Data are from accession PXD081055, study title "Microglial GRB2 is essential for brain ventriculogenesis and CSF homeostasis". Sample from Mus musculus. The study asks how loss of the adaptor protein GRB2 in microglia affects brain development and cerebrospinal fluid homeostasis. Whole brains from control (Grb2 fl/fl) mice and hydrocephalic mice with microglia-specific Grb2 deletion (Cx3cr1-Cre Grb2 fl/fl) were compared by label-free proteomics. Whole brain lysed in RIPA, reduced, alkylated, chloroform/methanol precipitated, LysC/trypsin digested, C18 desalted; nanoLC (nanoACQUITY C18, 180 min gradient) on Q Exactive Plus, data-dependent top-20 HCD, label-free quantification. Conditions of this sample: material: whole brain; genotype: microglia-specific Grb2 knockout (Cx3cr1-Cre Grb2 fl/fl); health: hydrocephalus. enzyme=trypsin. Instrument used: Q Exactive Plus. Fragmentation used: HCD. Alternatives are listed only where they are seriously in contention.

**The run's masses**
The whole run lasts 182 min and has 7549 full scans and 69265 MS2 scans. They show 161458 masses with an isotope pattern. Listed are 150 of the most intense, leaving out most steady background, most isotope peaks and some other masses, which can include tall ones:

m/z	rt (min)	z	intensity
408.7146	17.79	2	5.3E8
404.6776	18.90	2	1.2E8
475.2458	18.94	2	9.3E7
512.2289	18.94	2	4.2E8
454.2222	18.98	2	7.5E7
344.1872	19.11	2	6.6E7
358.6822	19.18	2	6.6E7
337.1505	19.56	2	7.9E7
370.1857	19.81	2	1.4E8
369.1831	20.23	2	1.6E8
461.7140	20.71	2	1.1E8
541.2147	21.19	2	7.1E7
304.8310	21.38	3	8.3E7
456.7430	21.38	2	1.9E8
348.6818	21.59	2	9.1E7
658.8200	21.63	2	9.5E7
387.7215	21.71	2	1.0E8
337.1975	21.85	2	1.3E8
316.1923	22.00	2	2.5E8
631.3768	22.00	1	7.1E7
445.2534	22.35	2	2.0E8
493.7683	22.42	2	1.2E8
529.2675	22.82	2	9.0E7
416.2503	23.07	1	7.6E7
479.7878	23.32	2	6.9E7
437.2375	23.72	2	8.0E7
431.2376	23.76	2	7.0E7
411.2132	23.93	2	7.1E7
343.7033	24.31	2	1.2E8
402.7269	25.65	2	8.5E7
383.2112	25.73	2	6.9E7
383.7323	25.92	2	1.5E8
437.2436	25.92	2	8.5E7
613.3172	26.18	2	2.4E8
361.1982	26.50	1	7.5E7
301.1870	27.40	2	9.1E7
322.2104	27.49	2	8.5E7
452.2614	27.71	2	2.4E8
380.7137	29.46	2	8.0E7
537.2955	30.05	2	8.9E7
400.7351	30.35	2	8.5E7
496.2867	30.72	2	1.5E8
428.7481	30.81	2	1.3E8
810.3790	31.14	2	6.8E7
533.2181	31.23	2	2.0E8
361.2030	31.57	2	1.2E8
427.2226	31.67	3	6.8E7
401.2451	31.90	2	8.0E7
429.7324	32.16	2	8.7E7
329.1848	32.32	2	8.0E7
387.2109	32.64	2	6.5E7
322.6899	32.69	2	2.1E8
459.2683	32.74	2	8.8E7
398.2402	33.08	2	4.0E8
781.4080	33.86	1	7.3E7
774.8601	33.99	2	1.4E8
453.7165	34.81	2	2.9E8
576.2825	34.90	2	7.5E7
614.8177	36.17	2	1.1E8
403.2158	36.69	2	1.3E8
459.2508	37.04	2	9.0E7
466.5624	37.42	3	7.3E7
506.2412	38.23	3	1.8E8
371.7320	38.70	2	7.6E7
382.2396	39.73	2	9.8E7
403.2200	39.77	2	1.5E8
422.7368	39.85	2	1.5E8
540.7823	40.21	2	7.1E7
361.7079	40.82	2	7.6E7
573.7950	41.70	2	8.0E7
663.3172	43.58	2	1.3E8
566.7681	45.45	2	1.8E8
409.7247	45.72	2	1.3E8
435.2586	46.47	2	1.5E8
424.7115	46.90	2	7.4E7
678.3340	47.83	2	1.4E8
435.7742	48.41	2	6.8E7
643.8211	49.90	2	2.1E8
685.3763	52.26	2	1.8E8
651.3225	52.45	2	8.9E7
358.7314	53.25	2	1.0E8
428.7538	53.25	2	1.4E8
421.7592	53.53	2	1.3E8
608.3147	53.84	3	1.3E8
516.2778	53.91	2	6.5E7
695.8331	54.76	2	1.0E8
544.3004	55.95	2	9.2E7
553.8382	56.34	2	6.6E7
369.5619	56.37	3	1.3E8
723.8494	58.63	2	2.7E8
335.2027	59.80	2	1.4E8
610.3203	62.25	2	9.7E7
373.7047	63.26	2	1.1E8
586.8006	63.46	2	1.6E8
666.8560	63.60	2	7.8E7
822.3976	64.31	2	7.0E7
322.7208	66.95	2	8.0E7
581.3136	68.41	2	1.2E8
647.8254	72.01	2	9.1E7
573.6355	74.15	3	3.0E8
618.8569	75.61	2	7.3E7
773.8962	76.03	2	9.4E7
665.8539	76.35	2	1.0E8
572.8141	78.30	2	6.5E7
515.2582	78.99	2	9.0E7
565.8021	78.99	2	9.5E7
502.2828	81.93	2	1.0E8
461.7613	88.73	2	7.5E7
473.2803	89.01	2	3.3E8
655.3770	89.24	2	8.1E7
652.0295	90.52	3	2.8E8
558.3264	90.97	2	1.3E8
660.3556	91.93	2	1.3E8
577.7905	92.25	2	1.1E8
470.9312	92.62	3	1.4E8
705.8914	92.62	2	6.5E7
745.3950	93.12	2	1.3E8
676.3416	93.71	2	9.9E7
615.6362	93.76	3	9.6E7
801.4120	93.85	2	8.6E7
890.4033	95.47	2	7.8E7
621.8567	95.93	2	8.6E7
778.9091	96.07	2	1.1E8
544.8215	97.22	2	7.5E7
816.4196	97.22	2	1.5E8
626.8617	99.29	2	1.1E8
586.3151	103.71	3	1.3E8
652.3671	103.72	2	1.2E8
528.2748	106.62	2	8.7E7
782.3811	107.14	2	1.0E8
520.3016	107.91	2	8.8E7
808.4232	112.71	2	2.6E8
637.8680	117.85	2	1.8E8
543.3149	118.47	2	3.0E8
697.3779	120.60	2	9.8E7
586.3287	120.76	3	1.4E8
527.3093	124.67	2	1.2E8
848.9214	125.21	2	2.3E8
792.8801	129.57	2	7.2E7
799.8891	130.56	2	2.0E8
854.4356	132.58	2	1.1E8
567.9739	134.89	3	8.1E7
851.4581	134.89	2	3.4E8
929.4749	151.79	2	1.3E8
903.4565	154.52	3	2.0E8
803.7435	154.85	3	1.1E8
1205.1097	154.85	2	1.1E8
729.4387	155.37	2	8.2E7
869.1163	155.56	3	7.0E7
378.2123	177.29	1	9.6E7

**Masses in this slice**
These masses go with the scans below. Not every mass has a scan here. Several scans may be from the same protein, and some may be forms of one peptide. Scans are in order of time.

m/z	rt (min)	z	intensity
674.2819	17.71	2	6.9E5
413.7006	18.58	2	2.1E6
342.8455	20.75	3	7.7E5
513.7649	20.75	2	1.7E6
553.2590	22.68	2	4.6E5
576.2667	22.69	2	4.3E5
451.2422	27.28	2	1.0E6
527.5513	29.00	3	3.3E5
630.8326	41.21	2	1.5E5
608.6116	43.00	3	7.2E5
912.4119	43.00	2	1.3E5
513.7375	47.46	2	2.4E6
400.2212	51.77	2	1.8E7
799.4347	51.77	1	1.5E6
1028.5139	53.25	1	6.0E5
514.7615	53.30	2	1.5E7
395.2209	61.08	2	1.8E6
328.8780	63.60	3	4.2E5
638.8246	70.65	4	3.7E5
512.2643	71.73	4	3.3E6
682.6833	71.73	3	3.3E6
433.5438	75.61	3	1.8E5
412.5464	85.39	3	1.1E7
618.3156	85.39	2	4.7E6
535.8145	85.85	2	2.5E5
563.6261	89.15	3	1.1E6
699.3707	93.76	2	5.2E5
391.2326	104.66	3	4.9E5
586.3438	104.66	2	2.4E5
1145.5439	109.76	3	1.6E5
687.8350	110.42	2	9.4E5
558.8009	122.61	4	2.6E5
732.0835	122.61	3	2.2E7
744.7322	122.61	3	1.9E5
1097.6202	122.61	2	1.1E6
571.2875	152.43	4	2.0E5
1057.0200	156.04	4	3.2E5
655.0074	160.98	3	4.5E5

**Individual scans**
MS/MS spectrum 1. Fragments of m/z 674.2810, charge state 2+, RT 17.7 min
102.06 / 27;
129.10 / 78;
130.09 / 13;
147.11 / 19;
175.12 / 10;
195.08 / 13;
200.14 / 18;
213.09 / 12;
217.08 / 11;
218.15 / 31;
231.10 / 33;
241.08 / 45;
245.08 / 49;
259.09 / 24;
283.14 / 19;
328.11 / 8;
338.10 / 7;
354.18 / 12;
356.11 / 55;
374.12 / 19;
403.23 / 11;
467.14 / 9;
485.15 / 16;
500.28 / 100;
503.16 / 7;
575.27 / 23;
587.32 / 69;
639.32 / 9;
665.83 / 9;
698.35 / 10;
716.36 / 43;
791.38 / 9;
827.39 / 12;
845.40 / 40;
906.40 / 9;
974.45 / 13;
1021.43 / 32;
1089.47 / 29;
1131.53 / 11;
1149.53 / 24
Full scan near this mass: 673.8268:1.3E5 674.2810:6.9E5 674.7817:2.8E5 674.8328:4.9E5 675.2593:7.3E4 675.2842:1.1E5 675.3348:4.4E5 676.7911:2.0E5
Suggested sequence: EEDEEESPGQAK
P(correct): 99%
Explained peaks:
147.11  y1
218.15  y2
403.23  y4
500.28  y5
587.32  y6
716.36  y7
845.40  y8
974.45  y9
1089.47  y10
259.09  b2
374.12  b3
503.16  b4
129.10  y1-H2O
130.09  y1-NH3
200.14  y2-H2O
698.35  y7-H2O
827.39  y8-H2O
241.08  b2-H2O
356.11  b3-H2O
485.15  b4-H2O
102.06  a1
231.10  a2
217.08  internal ES
245.08  internal ED
283.14  internal PGQ
354.18  internal PGQA

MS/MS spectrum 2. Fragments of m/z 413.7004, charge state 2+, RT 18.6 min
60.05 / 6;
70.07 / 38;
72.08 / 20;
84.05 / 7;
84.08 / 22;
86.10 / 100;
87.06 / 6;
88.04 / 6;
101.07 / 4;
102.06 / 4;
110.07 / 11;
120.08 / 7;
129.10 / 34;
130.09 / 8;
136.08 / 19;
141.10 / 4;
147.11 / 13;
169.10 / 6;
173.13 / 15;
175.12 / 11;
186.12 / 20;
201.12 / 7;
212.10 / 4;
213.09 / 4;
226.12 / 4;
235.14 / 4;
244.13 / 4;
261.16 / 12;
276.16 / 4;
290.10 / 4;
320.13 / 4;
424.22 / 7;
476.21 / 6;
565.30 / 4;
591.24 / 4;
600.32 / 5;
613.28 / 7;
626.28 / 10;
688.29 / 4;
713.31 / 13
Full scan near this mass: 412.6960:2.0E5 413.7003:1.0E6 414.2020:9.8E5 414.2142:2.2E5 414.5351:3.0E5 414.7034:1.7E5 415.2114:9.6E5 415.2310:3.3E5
Suggested sequence: LSSDYNK
P(correct): 99%
Explained peaks:
147.11  y1
261.16  y2
424.22  y3
626.28  y5
713.31  y6
201.12  b2
129.10  y1-H2O
130.09  y1-NH3
244.13  y2-NH3
173.13  a2
290.10  internal SSD
60.05  S immonium
84.08  K-NH3 immonium
86.10  L/I immonium
87.06  N immonium
88.04  D immonium
136.08  Y immonium

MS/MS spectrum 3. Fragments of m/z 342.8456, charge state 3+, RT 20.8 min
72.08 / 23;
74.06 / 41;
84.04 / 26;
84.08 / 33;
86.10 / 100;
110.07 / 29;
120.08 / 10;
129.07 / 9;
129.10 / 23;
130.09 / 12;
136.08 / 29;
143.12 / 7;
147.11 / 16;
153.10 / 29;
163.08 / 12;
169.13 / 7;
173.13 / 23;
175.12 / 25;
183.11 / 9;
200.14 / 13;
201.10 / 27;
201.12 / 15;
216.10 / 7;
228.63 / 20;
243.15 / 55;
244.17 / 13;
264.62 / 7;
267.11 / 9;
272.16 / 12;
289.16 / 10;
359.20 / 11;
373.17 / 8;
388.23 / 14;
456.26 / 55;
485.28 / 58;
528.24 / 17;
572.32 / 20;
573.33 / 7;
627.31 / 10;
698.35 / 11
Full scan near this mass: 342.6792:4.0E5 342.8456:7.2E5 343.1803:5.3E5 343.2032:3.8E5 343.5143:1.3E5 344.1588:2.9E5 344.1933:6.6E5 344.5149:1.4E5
Suggested sequence: TNLAVHEDK
P(correct): 99%
Explained peaks:
147.11  y1
74.06  y1²⁺
528.24  y4
264.62  y4²⁺
627.31  y5
698.35  y6
216.10  b2
129.10  y1-H2O
130.09  y1-NH3
373.17  y3-H2O
72.08  V immonium
84.04  E-H2O immonium
84.08  K-NH3 immonium
86.10  L/I immonium
110.07  H immonium

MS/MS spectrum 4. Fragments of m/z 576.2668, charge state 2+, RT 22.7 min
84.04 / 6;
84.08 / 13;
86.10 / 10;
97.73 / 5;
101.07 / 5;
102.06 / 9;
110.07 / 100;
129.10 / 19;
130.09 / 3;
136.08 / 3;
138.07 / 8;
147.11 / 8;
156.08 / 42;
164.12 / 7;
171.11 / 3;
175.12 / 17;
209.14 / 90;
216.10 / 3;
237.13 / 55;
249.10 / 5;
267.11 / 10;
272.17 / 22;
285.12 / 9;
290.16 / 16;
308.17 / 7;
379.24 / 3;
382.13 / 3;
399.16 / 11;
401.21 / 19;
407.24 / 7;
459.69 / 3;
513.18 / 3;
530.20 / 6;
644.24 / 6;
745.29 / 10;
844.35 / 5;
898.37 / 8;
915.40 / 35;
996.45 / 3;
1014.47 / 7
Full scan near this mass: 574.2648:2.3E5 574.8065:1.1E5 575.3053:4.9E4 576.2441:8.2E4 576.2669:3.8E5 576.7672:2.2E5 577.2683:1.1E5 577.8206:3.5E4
Suggested sequence: HVAVTNMNEH
P(correct): 99%
Explained peaks:
156.08  y1
285.12  y2
399.16  y3
530.20  y4
644.24  y5
745.29  y6
844.35  y7
915.40  y8
1014.47  y9
237.13  b2
308.17  b3
407.24  b4
996.45  b9
138.07  y1-H2O
267.11  y2-H2O
382.13  y3-NH3
513.18  y4-NH3
898.37  y8-NH3
290.16  b3-H2O
209.14  a2
379.24  a4
171.11  internal VA
216.10  internal TN
84.04  E-H2O immonium
102.06  E immonium
110.07  H immonium

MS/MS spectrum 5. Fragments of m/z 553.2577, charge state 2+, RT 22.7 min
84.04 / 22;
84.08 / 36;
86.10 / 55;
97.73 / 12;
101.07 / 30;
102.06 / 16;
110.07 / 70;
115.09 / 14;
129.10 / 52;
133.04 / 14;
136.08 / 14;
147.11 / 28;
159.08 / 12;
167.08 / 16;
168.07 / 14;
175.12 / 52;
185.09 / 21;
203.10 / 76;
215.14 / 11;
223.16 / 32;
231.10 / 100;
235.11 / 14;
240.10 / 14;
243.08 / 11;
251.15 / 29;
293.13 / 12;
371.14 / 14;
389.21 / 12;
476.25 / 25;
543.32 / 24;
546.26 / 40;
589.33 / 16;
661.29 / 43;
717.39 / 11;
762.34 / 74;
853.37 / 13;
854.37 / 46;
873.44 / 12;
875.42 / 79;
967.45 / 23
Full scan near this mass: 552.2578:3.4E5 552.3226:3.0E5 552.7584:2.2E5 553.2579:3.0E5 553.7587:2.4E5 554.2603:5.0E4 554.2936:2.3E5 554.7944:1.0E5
Suggested sequence: TELTDANGER
P(correct): 99%
Explained peaks:
175.12  y1
546.26  y5
661.29  y6
762.34  y7
875.42  y8
231.10  b2
203.10  a2
215.14  internal LT
84.04  E-H2O immonium
86.10  L/I immonium
102.06  E immonium

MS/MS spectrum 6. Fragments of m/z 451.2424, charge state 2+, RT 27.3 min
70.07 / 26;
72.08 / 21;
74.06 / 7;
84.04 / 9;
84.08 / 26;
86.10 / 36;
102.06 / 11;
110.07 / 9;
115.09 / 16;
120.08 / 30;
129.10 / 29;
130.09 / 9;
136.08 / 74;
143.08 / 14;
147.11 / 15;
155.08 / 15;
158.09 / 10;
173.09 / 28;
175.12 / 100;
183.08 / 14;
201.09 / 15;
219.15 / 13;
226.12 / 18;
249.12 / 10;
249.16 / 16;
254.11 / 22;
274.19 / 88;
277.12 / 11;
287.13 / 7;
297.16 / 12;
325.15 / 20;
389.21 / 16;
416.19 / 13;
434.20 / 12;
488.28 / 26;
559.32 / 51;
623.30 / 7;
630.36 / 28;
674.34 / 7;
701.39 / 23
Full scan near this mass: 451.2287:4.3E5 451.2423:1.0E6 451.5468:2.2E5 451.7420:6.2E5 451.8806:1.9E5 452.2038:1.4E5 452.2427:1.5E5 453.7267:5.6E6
Suggested sequence: EAAAAVDVR
P(correct): 99%
Explained peaks:
175.12  y1
274.19  y2
389.21  y3
488.28  y4
559.32  y5
630.36  y6
701.39  y7
201.09  b2
158.09  y1-NH3
183.08  b2-H2O
254.11  b3-H2O
325.15  b4-H2O
102.06  a1
173.09  a2
115.09  internal AA-CO
143.08  internal AA
72.08  V immonium
84.04  E-H2O immonium

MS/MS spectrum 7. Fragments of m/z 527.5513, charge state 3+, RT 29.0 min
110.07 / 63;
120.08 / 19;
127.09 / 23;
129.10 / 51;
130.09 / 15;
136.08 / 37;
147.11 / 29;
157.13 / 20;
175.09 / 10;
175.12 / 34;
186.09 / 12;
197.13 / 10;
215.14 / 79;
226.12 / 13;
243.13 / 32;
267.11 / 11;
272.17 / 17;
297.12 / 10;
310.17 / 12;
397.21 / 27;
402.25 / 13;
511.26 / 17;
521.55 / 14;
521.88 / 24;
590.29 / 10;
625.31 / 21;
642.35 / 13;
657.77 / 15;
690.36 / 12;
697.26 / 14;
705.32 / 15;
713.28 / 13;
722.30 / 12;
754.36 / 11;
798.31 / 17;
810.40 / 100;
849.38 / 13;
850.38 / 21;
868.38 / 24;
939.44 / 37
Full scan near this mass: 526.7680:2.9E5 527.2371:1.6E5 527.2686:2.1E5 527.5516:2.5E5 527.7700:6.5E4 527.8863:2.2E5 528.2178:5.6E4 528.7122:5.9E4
Suggested sequence: no reliable match

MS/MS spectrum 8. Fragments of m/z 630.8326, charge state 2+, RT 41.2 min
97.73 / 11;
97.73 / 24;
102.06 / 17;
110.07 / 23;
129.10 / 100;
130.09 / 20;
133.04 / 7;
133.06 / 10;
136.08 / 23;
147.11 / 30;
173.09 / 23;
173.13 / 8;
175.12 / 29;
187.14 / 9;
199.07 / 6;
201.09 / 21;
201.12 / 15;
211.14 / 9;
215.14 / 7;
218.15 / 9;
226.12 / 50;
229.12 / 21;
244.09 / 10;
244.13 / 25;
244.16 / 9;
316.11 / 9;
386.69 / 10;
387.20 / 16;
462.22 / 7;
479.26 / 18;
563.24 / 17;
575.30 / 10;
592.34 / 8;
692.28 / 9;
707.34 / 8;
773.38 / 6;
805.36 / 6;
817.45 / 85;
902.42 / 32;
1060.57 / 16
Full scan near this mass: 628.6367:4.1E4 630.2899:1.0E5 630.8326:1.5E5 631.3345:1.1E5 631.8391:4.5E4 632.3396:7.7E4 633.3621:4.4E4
Suggested sequence: AEDKPQLFNAK
P(correct): 99%
Explained peaks:
147.11  y1
218.15  y2
479.26  y4
592.34  y5
817.45  y7
1060.57  y9
201.09  b2
316.11  b3
129.10  y1-H2O
130.09  y1-NH3
201.12  y2-NH3
173.09  a2
102.06  E immonium

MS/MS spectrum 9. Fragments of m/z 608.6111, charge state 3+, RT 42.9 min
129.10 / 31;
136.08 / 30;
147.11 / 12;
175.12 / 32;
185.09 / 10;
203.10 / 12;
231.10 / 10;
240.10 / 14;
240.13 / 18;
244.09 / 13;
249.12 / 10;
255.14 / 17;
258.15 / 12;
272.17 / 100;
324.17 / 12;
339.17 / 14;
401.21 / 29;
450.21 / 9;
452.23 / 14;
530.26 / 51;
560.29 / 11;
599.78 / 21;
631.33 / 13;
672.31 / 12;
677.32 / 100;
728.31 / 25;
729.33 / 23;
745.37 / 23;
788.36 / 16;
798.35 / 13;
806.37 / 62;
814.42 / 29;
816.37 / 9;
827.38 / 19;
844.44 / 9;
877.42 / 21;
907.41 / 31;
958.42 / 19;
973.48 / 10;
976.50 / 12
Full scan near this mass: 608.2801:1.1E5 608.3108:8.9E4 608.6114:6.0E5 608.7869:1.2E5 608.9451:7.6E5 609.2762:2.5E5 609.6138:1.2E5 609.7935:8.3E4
Suggested sequence: VSHQGYGSTTEFEEPR
P(correct): 99%
Explained peaks:
175.12  y1
272.17  y2
401.21  y3
530.26  y4
677.32  y5
339.17  y5²⁺
806.37  y6
907.41  y7
324.17  b3
452.23  b4
672.31  b6
729.33  b7
816.37  b8
255.14  y2-NH3
788.36  y6-H2O
798.35  b8-H2O
185.09  internal TT-H2O
203.10  internal TT
231.10  internal TE
136.08  Y immonium

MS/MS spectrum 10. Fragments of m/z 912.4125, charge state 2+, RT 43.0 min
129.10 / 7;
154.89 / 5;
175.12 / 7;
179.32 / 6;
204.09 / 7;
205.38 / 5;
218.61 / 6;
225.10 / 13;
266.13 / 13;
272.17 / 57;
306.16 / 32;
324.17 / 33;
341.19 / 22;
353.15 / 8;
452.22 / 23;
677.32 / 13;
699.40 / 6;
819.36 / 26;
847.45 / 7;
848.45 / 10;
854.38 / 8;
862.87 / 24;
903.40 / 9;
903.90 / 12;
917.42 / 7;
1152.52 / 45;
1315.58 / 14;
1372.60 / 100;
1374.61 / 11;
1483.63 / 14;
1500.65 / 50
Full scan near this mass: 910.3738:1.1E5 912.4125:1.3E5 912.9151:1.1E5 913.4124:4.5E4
The same neutral mass as scan 9, in a different charge state and at about the same time. Shared peaks include that scan's b3, b4, y1, y2 and y5.
Suggested sequence: VSHQGYGSTTEFEEPR
P(correct): 99%
Explained peaks:
175.12  y1
272.17  y2
677.32  y5
1152.52  y10
1315.58  y11
1372.60  y12
1500.65  y13
819.36  y14²⁺
862.87  y15²⁺
324.17  b3
452.22  b4
917.42  b9
1483.63  y13-NH3
306.16  b3-H2O
903.40  prec-H2O²⁺
903.90  prec-NH3²⁺
225.10  internal SH
266.13  internal HQ
353.15  internal SHQ

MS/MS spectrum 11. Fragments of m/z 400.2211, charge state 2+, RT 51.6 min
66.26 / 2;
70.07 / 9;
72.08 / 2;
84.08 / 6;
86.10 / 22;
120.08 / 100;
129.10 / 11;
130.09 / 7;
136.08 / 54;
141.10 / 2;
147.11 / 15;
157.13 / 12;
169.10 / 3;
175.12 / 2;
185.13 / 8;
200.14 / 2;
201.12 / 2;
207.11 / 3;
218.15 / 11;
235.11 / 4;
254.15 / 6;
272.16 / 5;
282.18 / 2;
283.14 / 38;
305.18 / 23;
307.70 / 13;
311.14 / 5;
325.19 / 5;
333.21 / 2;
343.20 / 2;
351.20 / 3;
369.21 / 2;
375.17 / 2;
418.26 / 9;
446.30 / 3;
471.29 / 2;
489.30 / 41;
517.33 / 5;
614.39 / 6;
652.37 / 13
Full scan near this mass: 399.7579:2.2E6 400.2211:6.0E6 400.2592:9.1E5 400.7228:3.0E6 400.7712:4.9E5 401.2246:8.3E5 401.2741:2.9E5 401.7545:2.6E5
Suggested sequence: FYALSAK
P(correct): 99%
Explained peaks:
147.11  y1
218.15  y2
305.18  y3
418.26  y4
489.30  y5
652.37  y6
311.14  b2
129.10  y1-H2O
130.09  y1-NH3
200.14  y2-H2O
201.12  y2-NH3
471.29  y5-H2O
283.14  a2
207.11  internal YA-CO
235.11  internal YA
254.15  internal ALS-H2O
272.16  internal ALS
343.20  internal ALSA
84.08  K-NH3 immonium
86.10  L/I immonium
120.08  F immonium
136.08  Y immonium
Likely co-fragmented peptide: LAPALSVK, charge 2, m/z 399.76; its peaks: b2 185.13, b3 282.18, y3 333.21, y4 446.30, y5 517.33, y6 614.39

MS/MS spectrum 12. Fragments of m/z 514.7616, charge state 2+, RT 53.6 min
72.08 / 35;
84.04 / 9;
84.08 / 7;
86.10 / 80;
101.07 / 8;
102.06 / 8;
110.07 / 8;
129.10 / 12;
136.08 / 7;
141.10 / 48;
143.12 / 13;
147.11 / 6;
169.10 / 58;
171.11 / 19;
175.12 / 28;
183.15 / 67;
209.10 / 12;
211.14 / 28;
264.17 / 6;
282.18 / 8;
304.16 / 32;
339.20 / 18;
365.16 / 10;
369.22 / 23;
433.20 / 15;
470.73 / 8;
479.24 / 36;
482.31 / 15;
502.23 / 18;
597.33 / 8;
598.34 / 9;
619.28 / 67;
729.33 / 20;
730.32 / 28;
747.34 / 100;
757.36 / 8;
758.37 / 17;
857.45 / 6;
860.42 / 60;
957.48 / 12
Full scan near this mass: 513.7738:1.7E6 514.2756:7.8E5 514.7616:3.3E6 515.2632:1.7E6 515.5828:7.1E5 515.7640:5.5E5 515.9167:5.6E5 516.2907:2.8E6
Suggested sequence: APIQWEER
P(correct): 99%
Explained peaks:
175.12  y1
304.16  y2
433.20  y3
619.28  y4
747.34  y5
860.42  y6
957.48  y7
479.24  y7²⁺
169.10  b2
282.18  b3
729.33  y5-H2O
730.32  y5-NH3
470.73  y7-NH3²⁺
264.17  b3-H2O
141.10  a2
183.15  internal PI-CO
211.14  internal PI
339.20  internal PIQ
84.04  E-H2O immonium
86.10  L/I immonium
101.07  Q immonium
102.06  E immonium

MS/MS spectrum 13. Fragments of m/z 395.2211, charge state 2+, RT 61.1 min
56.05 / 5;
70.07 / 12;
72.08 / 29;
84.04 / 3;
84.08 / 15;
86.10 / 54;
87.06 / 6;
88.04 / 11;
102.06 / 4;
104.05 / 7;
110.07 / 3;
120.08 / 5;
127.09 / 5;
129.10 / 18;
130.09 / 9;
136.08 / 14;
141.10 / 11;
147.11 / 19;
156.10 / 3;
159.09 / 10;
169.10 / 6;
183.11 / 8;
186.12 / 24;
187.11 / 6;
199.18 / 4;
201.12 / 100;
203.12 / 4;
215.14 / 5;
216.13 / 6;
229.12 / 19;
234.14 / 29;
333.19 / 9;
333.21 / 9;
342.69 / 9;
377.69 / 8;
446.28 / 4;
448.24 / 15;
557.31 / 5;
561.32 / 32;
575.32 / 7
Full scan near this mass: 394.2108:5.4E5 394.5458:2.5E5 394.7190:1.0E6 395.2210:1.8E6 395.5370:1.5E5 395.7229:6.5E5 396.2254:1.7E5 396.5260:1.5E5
Suggested sequence: DLLDVSK
P(correct): 99%
Explained peaks:
147.11  y1
234.14  y2
333.21  y3
448.24  y4
561.32  y5
229.12  b2
129.10  y1-H2O
130.09  y1-NH3
216.13  y2-H2O
88.04  a1
201.12  a2
169.10  internal VS-H2O
187.11  internal VS
72.08  V immonium
84.08  K-NH3 immonium
86.10  L/I immonium

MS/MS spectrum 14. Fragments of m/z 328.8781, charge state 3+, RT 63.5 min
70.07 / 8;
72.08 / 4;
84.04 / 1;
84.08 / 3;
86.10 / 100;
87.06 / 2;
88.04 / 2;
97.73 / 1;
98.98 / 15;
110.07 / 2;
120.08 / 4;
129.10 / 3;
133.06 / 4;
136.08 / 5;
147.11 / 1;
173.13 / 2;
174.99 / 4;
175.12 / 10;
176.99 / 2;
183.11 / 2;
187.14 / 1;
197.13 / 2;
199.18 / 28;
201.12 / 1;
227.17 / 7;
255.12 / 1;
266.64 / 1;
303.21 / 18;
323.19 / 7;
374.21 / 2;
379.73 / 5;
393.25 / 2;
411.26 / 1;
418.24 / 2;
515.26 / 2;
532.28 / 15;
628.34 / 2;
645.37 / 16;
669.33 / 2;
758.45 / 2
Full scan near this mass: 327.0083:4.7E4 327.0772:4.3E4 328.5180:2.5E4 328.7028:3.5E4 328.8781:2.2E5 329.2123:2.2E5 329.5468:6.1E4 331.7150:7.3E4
Suggested sequence: LLLLNDKR
P(correct): 99%
Explained peaks:
175.12  y1
303.21  y2
418.24  y3
532.28  y4
266.64  y4²⁺
645.37  y5
323.19  y5²⁺
758.45  y6
379.73  y6²⁺
227.17  b2
515.26  y4-NH3
628.34  y5-NH3
199.18  a2
84.08  K-NH3 immonium
86.10  L/I immonium
87.06  N immonium
88.04  D immonium

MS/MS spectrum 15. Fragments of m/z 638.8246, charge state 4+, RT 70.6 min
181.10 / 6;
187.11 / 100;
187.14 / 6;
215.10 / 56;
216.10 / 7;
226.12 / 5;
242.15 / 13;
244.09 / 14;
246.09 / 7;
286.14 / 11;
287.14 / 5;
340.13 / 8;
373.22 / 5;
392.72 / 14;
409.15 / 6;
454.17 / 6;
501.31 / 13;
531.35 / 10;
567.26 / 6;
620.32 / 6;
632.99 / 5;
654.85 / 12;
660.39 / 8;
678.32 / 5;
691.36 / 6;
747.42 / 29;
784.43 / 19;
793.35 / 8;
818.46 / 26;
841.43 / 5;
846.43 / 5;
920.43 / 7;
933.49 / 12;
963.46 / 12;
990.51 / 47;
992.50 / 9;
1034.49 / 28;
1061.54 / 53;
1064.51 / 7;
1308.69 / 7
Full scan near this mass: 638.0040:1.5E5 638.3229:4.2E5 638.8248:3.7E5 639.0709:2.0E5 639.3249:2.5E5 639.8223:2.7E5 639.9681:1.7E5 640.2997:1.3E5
Suggested sequence: EPMNLASQMNKPGIQEPADKPTR
P(correct): 90%
Explained peaks:
373.22  y3
501.31  y4
784.43  y7
392.72  y7²⁺
1308.69  y12
654.85  y12²⁺
841.43  y15²⁺
632.99  y17³⁺
340.13  b3-H2O
454.17  b4-H2O
567.26  b5-H2O
Likely co-fragmented peptide: DVAGDASESALLK, charge 2, m/z 638.32; its peaks: b2 215.10, b3 286.14, y5 531.35, y6 660.39, y7 747.42, y8 818.46, y10 990.51, y11 1061.54

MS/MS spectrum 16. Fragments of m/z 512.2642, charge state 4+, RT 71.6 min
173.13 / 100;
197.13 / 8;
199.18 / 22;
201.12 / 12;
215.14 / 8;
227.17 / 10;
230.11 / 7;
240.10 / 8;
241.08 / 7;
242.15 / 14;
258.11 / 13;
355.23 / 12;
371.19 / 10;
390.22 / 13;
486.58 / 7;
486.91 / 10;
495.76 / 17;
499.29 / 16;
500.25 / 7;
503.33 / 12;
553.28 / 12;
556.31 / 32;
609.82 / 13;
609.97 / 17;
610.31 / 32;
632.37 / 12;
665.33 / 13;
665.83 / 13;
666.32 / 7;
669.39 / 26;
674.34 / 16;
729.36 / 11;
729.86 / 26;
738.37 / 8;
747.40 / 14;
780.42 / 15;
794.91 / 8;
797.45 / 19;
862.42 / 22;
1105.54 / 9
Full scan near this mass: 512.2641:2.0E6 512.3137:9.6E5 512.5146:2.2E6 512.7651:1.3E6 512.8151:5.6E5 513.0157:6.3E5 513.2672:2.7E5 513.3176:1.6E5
Suggested sequence: SIQEIQELDKDDESLRK
P(correct): 99%
Explained peaks:
503.33  y4
632.37  y5
747.40  y6
862.42  y7
495.76  y8²⁺
1105.54  y9
553.28  y9²⁺
609.82  y10²⁺
674.34  y11²⁺
738.37  y12²⁺
794.91  y13²⁺
201.12  b2
665.33  y11-H2O²⁺
665.83  y11-NH3²⁺
729.36  y12-H2O²⁺
729.86  y12-NH3²⁺
173.13  a2
230.11  internal QE-CO
240.10  internal QE-H2O
242.15  internal IQ
258.11  internal QE
371.19  internal IQE
Likely co-fragmented peptide: ILQLGPPGTK, charge 2, m/z 512.31; its peaks: b2 227.17, b3 355.23, y5 499.29, y6 556.31, y7 669.39, y8 797.45

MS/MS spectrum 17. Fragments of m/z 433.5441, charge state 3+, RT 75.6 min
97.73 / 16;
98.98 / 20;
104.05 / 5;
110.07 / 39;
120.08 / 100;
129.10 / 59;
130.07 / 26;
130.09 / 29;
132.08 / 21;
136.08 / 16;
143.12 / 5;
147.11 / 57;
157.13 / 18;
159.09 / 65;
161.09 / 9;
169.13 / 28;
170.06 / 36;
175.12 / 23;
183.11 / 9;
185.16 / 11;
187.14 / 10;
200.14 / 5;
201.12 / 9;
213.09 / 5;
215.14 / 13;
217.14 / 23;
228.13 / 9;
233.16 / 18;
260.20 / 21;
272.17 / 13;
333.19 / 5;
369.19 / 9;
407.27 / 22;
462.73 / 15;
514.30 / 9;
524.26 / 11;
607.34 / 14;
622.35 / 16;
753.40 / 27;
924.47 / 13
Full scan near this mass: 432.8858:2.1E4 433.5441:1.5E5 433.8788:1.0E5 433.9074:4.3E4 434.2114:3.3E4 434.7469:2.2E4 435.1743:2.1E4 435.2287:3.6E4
Suggested sequence: WTSPDHELWK
P(correct): 90%
Explained peaks:
147.11  y1
333.19  y2
924.47  y7
462.73  y7²⁺
129.10  y1-H2O
130.09  y1-NH3
110.07  H immonium
159.09  W immonium

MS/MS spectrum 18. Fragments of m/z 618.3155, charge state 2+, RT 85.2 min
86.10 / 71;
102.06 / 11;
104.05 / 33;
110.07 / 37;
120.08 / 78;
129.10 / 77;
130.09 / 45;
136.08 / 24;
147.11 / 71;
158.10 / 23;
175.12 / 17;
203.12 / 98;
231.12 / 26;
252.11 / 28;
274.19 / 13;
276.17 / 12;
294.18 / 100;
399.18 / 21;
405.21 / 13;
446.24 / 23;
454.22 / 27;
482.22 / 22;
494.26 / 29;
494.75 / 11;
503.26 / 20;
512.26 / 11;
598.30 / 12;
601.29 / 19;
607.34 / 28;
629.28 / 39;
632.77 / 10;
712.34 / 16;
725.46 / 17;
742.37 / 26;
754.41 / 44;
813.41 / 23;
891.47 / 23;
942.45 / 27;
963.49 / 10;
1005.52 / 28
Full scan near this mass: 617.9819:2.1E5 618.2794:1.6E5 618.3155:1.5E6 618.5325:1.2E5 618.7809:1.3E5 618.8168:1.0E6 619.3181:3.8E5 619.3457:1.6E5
Suggested sequence: MVNHFIAEFK
P(correct): 99%
Explained peaks:
147.11  y1
294.18  y2
494.26  y4
607.34  y5
754.41  y6
891.47  y7
446.24  y7²⁺
1005.52  y8
503.26  y8²⁺
231.12  b2
482.22  b4
629.28  b5
742.37  b6
813.41  b7
942.45  b8
129.10  y1-H2O
130.09  y1-NH3
276.17  y2-H2O
405.21  y3-H2O
494.75  y8-NH3²⁺
203.12  a2
454.22  a4
601.29  a5
252.11  internal NH
399.18  internal NHF
512.26  internal NHFI
86.10  L/I immonium
102.06  E immonium
104.05  M immonium
110.07  H immonium
120.08  F immonium

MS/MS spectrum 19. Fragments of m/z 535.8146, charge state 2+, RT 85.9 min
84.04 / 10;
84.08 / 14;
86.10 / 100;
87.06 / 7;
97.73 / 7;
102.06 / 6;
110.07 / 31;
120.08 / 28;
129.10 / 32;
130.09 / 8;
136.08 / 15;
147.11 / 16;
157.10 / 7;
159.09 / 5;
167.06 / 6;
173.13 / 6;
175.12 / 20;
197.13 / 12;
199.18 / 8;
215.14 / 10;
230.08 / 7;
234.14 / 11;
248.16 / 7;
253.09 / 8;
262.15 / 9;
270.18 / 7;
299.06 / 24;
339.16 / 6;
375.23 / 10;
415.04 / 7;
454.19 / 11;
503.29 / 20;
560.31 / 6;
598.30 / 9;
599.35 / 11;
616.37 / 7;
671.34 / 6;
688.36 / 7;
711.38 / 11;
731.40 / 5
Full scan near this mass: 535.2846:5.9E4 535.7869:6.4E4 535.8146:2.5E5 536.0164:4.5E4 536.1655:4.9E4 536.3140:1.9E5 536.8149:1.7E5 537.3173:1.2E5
Suggested sequence: GVLLQALNDK
P(correct): 99%
Explained peaks:
147.11  y1
560.31  y5
688.36  y6
157.10  b2
270.18  b3
130.09  y1-NH3
671.34  y6-NH3
129.10  a2
84.04  Q-NH3 immonium
84.08  K-NH3 immonium
86.10  L/I immonium
87.06  N immonium

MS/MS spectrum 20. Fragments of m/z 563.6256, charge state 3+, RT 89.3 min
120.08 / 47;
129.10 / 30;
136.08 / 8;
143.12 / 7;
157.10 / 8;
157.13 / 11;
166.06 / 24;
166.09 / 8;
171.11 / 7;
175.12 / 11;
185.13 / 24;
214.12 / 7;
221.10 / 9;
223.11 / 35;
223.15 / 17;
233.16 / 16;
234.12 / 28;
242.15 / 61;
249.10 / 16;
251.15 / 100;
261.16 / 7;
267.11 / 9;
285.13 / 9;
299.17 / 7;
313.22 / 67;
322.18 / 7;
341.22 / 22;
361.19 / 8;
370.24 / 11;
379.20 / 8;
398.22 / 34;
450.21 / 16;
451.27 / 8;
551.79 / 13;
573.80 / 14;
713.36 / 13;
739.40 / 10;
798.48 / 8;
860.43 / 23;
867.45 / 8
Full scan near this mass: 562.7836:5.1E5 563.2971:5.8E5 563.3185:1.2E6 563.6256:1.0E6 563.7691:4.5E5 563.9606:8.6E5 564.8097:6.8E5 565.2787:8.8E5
Suggested sequence: unidentified

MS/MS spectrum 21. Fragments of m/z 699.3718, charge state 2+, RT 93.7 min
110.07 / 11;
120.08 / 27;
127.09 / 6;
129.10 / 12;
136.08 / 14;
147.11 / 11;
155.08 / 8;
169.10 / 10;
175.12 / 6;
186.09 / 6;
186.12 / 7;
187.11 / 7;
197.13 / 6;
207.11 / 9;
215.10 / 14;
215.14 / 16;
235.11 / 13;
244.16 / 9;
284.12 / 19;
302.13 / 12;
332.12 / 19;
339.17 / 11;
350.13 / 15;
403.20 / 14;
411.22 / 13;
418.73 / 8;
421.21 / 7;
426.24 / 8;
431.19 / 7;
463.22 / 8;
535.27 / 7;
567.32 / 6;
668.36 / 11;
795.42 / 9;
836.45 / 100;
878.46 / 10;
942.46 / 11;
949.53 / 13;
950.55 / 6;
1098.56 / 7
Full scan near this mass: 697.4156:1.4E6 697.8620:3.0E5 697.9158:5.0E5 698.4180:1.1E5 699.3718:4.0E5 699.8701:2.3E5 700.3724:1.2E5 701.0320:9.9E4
Suggested sequence: VDSFLPATGVTYK
P(correct): 99%
Explained peaks:
147.11  y1
411.22  y3
567.32  y5
668.36  y6
836.45  y8
418.73  y8²⁺
949.53  y9
215.10  b2
302.13  b3
129.10  y1-H2O
284.12  b3-H2O
431.19  b4-H2O
187.11  a2
169.10  internal PA
207.11  internal SF-CO
235.11  internal SF
332.12  internal DSF-H2O
350.13  internal DSF
421.21  internal GVTY
426.24  internal PATGV
463.22  internal DSFL
120.08  F immonium
136.08  Y immonium

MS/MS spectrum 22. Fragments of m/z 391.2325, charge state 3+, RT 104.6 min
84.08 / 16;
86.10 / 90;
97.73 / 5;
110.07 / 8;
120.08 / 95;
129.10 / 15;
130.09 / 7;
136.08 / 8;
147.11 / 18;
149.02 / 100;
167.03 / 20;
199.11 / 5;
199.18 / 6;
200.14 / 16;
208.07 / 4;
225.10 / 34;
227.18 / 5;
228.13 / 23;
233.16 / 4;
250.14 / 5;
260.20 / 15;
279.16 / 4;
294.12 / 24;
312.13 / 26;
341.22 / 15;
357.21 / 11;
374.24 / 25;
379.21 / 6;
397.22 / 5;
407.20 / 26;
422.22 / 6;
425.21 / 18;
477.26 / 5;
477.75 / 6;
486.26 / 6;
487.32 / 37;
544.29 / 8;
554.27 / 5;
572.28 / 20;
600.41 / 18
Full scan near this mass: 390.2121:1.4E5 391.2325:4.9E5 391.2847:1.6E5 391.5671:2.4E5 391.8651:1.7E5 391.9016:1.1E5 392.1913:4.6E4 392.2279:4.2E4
Suggested sequence: SHSIFLINIK
P(correct): 99%
Explained peaks:
147.11  y1
260.20  y2
374.24  y3
487.32  y4
600.41  y5
225.10  b2
312.13  b3
425.21  b4
572.28  b5
129.10  y1-H2O
130.09  y1-NH3
357.21  y3-NH3
294.12  b3-H2O
407.20  b4-H2O
554.27  b5-H2O
397.22  a4
544.29  a5
199.18  internal LI-CO
200.14  internal IN-CO
227.18  internal LI
228.13  internal IN
341.22  internal LIN
84.08  K-NH3 immonium
86.10  L/I immonium
110.07  H immonium
120.08  F immonium

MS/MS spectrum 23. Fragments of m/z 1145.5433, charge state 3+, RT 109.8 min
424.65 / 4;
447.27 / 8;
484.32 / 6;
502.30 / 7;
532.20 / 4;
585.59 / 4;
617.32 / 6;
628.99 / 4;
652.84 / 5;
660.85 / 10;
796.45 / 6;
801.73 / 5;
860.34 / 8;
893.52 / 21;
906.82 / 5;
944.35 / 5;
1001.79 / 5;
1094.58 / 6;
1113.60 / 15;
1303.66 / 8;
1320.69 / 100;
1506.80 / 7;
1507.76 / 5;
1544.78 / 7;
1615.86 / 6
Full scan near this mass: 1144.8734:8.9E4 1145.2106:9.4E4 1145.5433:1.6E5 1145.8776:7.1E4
Suggested sequence: VTDSNDNNPVFGESTYSVSVPENSPPNTPVIR selected as M+2
P(correct): 50%
Explained peaks:
484.32  y4
796.45  y7
893.52  y8
447.27  y8²⁺
1094.58  y10
1320.69  y12
660.85  y12²⁺
1506.80  y14
860.34  b8
1303.66  y12-NH3

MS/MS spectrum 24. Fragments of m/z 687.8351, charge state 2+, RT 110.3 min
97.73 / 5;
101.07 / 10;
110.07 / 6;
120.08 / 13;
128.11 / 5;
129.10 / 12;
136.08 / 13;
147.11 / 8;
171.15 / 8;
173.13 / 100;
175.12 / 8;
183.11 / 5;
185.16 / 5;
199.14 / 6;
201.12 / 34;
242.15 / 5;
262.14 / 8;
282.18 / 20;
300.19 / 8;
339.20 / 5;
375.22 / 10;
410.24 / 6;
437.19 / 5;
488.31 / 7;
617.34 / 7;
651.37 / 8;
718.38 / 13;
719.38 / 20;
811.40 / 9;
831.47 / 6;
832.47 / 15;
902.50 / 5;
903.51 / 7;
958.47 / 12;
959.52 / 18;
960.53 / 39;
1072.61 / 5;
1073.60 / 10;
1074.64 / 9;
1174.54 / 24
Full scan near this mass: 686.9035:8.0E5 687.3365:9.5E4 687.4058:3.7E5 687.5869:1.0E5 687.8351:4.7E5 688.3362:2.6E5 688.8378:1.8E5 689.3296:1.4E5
Suggested sequence: TVTDFC(cam)YLLDK
P(correct): 99%
Explained peaks:
147.11  y1
262.14  y2
375.22  y3
488.31  y4
651.37  y5
811.40  y6
958.47  y7
1174.54  y9
201.12  b2
129.10  y1-H2O
183.11  b2-H2O
173.13  a2
437.19  internal C(cam)YL
120.08  F immonium
136.08  Y immonium
Likely co-fragmented peptide: LSVLGAITSVQQR, charge 2, m/z 686.40; its peaks: y1 175.12, b3 300.19, y5 617.34, y6 718.38, y7 831.47, y8 902.50, y10 1072.61

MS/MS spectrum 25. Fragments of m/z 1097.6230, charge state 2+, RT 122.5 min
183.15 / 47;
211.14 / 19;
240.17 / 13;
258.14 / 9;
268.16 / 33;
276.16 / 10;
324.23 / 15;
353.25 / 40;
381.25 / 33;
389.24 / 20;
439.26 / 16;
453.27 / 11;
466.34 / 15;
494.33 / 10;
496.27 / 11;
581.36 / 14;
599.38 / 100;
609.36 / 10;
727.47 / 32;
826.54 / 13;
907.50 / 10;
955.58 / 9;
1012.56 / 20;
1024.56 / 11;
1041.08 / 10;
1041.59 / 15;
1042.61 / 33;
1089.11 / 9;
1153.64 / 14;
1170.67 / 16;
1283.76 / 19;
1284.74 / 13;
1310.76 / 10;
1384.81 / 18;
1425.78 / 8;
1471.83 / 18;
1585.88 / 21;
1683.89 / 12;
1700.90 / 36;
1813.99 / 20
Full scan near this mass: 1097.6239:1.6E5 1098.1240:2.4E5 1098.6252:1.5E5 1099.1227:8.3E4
Suggested sequence: IGPILDNSTLQSEVKPILEK
P(correct): 99%
Explained peaks:
276.16  y2
389.24  y3
599.38  y5
727.47  y6
826.54  y7
955.58  y8
1042.61  y9
1170.67  y10
1283.76  y11
1384.81  y12
1471.83  y13
1585.88  y14
1700.90  y15
1813.99  y16
907.50  y16²⁺
1012.56  y18²⁺
1041.08  y19²⁺
268.16  b3
381.25  b4
494.33  b5
609.36  b6
1024.56  b10
258.14  y2-H2O
581.36  y5-H2O
1153.64  y10-NH3
1683.89  y15-NH3
240.17  a3
353.25  a4
466.34  a5
1089.11  prec-NH3²⁺
183.15  internal PI-CO
211.14  internal PI
324.23  internal PIL
439.26  internal PILD
453.27  internal PILE

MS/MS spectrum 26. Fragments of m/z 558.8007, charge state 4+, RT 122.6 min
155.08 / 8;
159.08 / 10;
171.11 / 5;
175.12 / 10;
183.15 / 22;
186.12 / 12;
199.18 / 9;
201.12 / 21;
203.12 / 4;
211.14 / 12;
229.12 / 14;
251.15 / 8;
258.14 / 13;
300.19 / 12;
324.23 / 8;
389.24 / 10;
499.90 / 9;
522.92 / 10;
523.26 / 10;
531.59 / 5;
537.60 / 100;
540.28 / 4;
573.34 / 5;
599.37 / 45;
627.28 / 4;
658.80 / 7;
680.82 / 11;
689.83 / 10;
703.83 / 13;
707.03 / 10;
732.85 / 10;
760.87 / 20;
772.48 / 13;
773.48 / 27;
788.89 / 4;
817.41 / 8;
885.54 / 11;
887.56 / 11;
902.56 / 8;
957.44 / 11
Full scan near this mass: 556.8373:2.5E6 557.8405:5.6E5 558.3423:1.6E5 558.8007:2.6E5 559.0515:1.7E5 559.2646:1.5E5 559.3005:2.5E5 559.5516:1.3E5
Suggested sequence: IGPILDNSTLQSEVKPILEK + a calcium ion in place of two protons (+37.947 Da) (site open)
P(correct): 40%
Explained peaks:
389.24  y3
599.37  y5
300.19  y5²⁺
707.03  y19³⁺
171.11  b2
817.41  b15²⁺
258.14  y2-H2O

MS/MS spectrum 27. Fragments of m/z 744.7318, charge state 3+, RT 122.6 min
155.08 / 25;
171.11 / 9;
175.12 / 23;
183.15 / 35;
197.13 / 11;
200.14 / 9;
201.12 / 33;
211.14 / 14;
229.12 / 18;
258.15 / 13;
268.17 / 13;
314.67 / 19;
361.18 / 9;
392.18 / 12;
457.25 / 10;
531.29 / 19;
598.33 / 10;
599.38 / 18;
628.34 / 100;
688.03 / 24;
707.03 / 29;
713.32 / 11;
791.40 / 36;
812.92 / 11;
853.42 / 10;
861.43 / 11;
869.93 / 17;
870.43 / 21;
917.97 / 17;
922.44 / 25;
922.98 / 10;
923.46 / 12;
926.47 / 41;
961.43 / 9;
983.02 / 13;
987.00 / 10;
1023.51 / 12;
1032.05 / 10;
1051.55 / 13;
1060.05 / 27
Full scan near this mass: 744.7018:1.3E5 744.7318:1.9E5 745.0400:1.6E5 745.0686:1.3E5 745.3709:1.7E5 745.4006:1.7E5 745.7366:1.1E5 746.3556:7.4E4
Suggested sequence: IGPILDNSTLQSEVKPILEK and a calcium ion in place of two protons (+37.947 Da), position not fixed by the fragments
P(correct): 40%
Explained peaks:
599.38  y5
869.93  y15²⁺
926.47  y16²⁺
983.02  y17²⁺
688.03  y18³⁺
1060.05  y19²⁺
707.03  y19³⁺
171.11  b2
268.17  b3
258.15  y2-H2O
917.97  y16-NH3²⁺
1051.55  y19-NH3²⁺
870.43  y15²⁺ isotope

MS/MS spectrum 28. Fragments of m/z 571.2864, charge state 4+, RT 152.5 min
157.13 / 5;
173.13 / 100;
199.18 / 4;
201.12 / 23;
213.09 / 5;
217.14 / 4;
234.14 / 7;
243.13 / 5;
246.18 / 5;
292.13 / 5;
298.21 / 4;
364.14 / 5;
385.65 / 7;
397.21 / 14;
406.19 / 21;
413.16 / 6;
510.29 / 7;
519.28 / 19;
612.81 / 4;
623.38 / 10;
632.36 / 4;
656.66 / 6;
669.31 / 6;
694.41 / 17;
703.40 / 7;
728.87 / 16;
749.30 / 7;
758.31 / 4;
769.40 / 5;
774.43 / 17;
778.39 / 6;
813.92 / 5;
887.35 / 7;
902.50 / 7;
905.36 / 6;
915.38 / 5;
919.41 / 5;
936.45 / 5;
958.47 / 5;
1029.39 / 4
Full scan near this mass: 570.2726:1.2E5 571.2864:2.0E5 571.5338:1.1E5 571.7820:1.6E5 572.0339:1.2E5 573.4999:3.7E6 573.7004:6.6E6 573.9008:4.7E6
Suggested sequence: no reliable match

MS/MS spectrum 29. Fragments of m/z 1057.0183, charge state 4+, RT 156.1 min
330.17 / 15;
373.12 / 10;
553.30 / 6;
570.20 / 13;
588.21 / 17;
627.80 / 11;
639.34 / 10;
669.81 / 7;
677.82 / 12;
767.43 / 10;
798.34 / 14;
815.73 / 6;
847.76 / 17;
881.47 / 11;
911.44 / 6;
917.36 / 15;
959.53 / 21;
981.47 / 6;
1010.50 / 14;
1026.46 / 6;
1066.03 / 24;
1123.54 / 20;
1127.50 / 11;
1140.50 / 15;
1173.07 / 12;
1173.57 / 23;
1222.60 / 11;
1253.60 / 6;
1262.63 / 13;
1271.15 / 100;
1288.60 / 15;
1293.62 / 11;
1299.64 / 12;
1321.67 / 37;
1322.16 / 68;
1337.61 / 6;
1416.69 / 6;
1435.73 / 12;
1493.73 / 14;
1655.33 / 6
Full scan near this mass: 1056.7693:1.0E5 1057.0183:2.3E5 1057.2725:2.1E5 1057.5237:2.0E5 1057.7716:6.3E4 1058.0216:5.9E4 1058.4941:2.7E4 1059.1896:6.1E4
Suggested sequence: SLEPC(cam)DNTPIIDNITPVVDGISAEKEKYDEEITSLYR selected as M+1
P(correct): 70%
Alternative assignments: SLEPC(cam)DNTPIIDN(deam)ITPVVDGISAEKEKYDEEITSLYR (15%)
Deamidation and a 13C precursor both add about 1 Da.
Explained peaks (first sequence):
639.34  y5
881.47  y7
1010.50  y8
1288.60  y10
1416.69  y11
1066.03  y18²⁺
1123.54  y19²⁺
1173.07  y20²⁺
1222.60  y21²⁺
1271.15  y22²⁺
847.76  y22³⁺
1321.67  y23²⁺
330.17  b3
917.36  b8
1127.50  b10
1262.63  y22-NH3²⁺
1337.61  b12-H2O
373.12  internal PC(cam)D
553.30  internal PIIDN
588.21  internal PC(cam)DNT
1322.16  y23²⁺ isotope

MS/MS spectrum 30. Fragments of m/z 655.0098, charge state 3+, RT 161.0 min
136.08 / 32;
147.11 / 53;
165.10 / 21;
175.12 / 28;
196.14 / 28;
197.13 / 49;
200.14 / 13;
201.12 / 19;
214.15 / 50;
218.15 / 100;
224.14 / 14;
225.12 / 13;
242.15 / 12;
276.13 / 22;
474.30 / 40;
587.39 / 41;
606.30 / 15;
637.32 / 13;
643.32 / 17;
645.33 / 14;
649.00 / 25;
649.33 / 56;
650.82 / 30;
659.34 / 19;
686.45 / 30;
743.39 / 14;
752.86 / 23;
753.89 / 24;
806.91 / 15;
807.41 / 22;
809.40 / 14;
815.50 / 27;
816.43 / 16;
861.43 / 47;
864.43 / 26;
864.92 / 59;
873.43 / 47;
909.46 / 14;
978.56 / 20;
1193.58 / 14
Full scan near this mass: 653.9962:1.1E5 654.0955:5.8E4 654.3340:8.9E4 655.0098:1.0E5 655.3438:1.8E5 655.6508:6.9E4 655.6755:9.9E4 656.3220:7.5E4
Suggested sequence: QLSQSLLPAIVELAEDAK, carrying a potassium ion in place of a proton (+37.956 Da) at an undetermined site
P(correct): 35%
Explained peaks:
147.11  y1
218.15  y2
1193.58  y11
753.89  y14²⁺
861.43  y16²⁺
242.15  b2
200.14  y2-H2O
201.12  y2-NH3
809.40  y15-NH3²⁺
909.46  y17-NH3²⁺
224.14  b2-H2O
225.12  b2-NH3
214.15  a2
649.00  prec-H2O³⁺
649.33  prec-NH3³⁺

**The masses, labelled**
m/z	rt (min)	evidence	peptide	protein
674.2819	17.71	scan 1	EEDEEESPGQAK	Calr
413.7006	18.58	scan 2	LSSDYNK	Kif5c
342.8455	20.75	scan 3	TNLAVHEDK	Kif5c
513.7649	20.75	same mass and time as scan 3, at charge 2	TNLAVHEDK	Kif5c
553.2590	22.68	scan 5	TELTDANGER	Dip2c
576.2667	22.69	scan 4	HVAVTNMNEH	Kif5c (or a close relative)
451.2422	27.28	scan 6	EAAAAVDVR	Dip2c
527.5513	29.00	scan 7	not assigned	-
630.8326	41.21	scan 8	AEDKPQLFNAK	Fam171b
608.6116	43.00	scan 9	VSHQGYGSTTEFEEPR	Lrpap1
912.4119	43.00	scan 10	VSHQGYGSTTEFEEPR	Lrpap1
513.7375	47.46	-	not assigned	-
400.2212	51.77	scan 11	FYALSAK	Calr
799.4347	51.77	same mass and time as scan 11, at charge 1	FYALSAK	Calr
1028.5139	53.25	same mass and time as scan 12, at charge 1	APIQWEER	Idh3a
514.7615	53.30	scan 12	APIQWEER	Idh3a
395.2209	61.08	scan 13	DLLDVSK	Kif5c (or a close relative)
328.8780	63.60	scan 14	LLLLNDKR	Kif5c
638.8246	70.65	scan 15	EPMNLASQMNKPGIQEPADKPTR	Scai
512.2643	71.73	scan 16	SIQEIQELDKDDESLRK	Arhgdia
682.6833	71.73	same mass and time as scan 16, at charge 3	SIQEIQELDKDDESLRK	Arhgdia
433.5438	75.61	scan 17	WTSPDHELWK	Tenm4
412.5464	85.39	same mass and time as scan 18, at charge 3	MVNHFIAEFK	Hspa8
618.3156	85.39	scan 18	MVNHFIAEFK	Hspa8
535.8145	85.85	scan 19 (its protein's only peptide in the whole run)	GVLLQALNDK	Kif1b (rests on one peptide)
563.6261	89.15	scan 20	not assigned	-
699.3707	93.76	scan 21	VDSFLPATGVTYK	Fam171b
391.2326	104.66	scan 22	SHSIFLINIK	Kif5c (or a close relative)
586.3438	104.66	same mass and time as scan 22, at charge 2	SHSIFLINIK	Kif5c (or a close relative)
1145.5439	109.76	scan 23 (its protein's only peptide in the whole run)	VTDSNDNNPVFGESTYSVSVPENSPPNTPVIR selected as M+2 (uncertain)	Pcdh19, if the peptide is right (rests on one peptide)
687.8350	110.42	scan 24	TVTDFC(cam)YLLDK	Scai
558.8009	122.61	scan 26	IGPILDNSTLQSEVKPILEK plus a calcium ion in place of two protons (+37.947 Da), site not determined (only a guess)	Ppp2r1a, if the peptide is right
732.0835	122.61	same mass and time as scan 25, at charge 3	IGPILDNSTLQSEVKPILEK	Ppp2r1a
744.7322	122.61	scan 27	IGPILDNSTLQSEVKPILEK and a calcium ion in place of two protons (+37.947 Da), position not fixed by the fragments (only a guess)	Ppp2r1a, if the peptide is right
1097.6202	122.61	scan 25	IGPILDNSTLQSEVKPILEK	Ppp2r1a
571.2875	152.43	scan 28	not assigned	-
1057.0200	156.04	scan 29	SLEPC(cam)DNTPIIDNITPVVDGISAEKEKYDEEITSLYR selected as M+1 (uncertain)	Kif5c
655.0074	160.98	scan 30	QLSQSLLPAIVELAEDAK, carrying a potassium ion in place of a proton (+37.956 Da) at an undetermined site (only a guess)	Ppp2r1a (or a close relative), if the peptide is right

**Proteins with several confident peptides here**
- Scans 1 and 11: 2 peptides of Calreticulin (Calr, P14211). These scans cover residues 74-80 and 402-413 of its 416 residues.
- Scans 2, 3, 4, 13, 14, 22 and 29: 7 peptides of Kinesin heavy chain isoform 5C (Kif5c, P28738). These scans cover residues 145-160, 192-201, 205-214, 389-425, 748-754 and 769-776 of its 956 residues. 3 of the peptides could also come from a close relative.
- Scans 5 and 6: 2 peptides of Disco interacting protein 2 homolog C (Dip2c, E9PWR4). These scans cover residues 1099-1107 and 1425-1434 of its 1557 residues.
- Scans 8 and 21: 2 peptides of Protein FAM171B (Fam171b, Q14CH0). These scans cover residues 228-240 and 421-431 of its 825 residues.
- Scans 15 and 24: 2 peptides of Protein SCAI (Scai, Q8C8N2). These scans cover residues 58-68 and 307-329 of its 606 residues.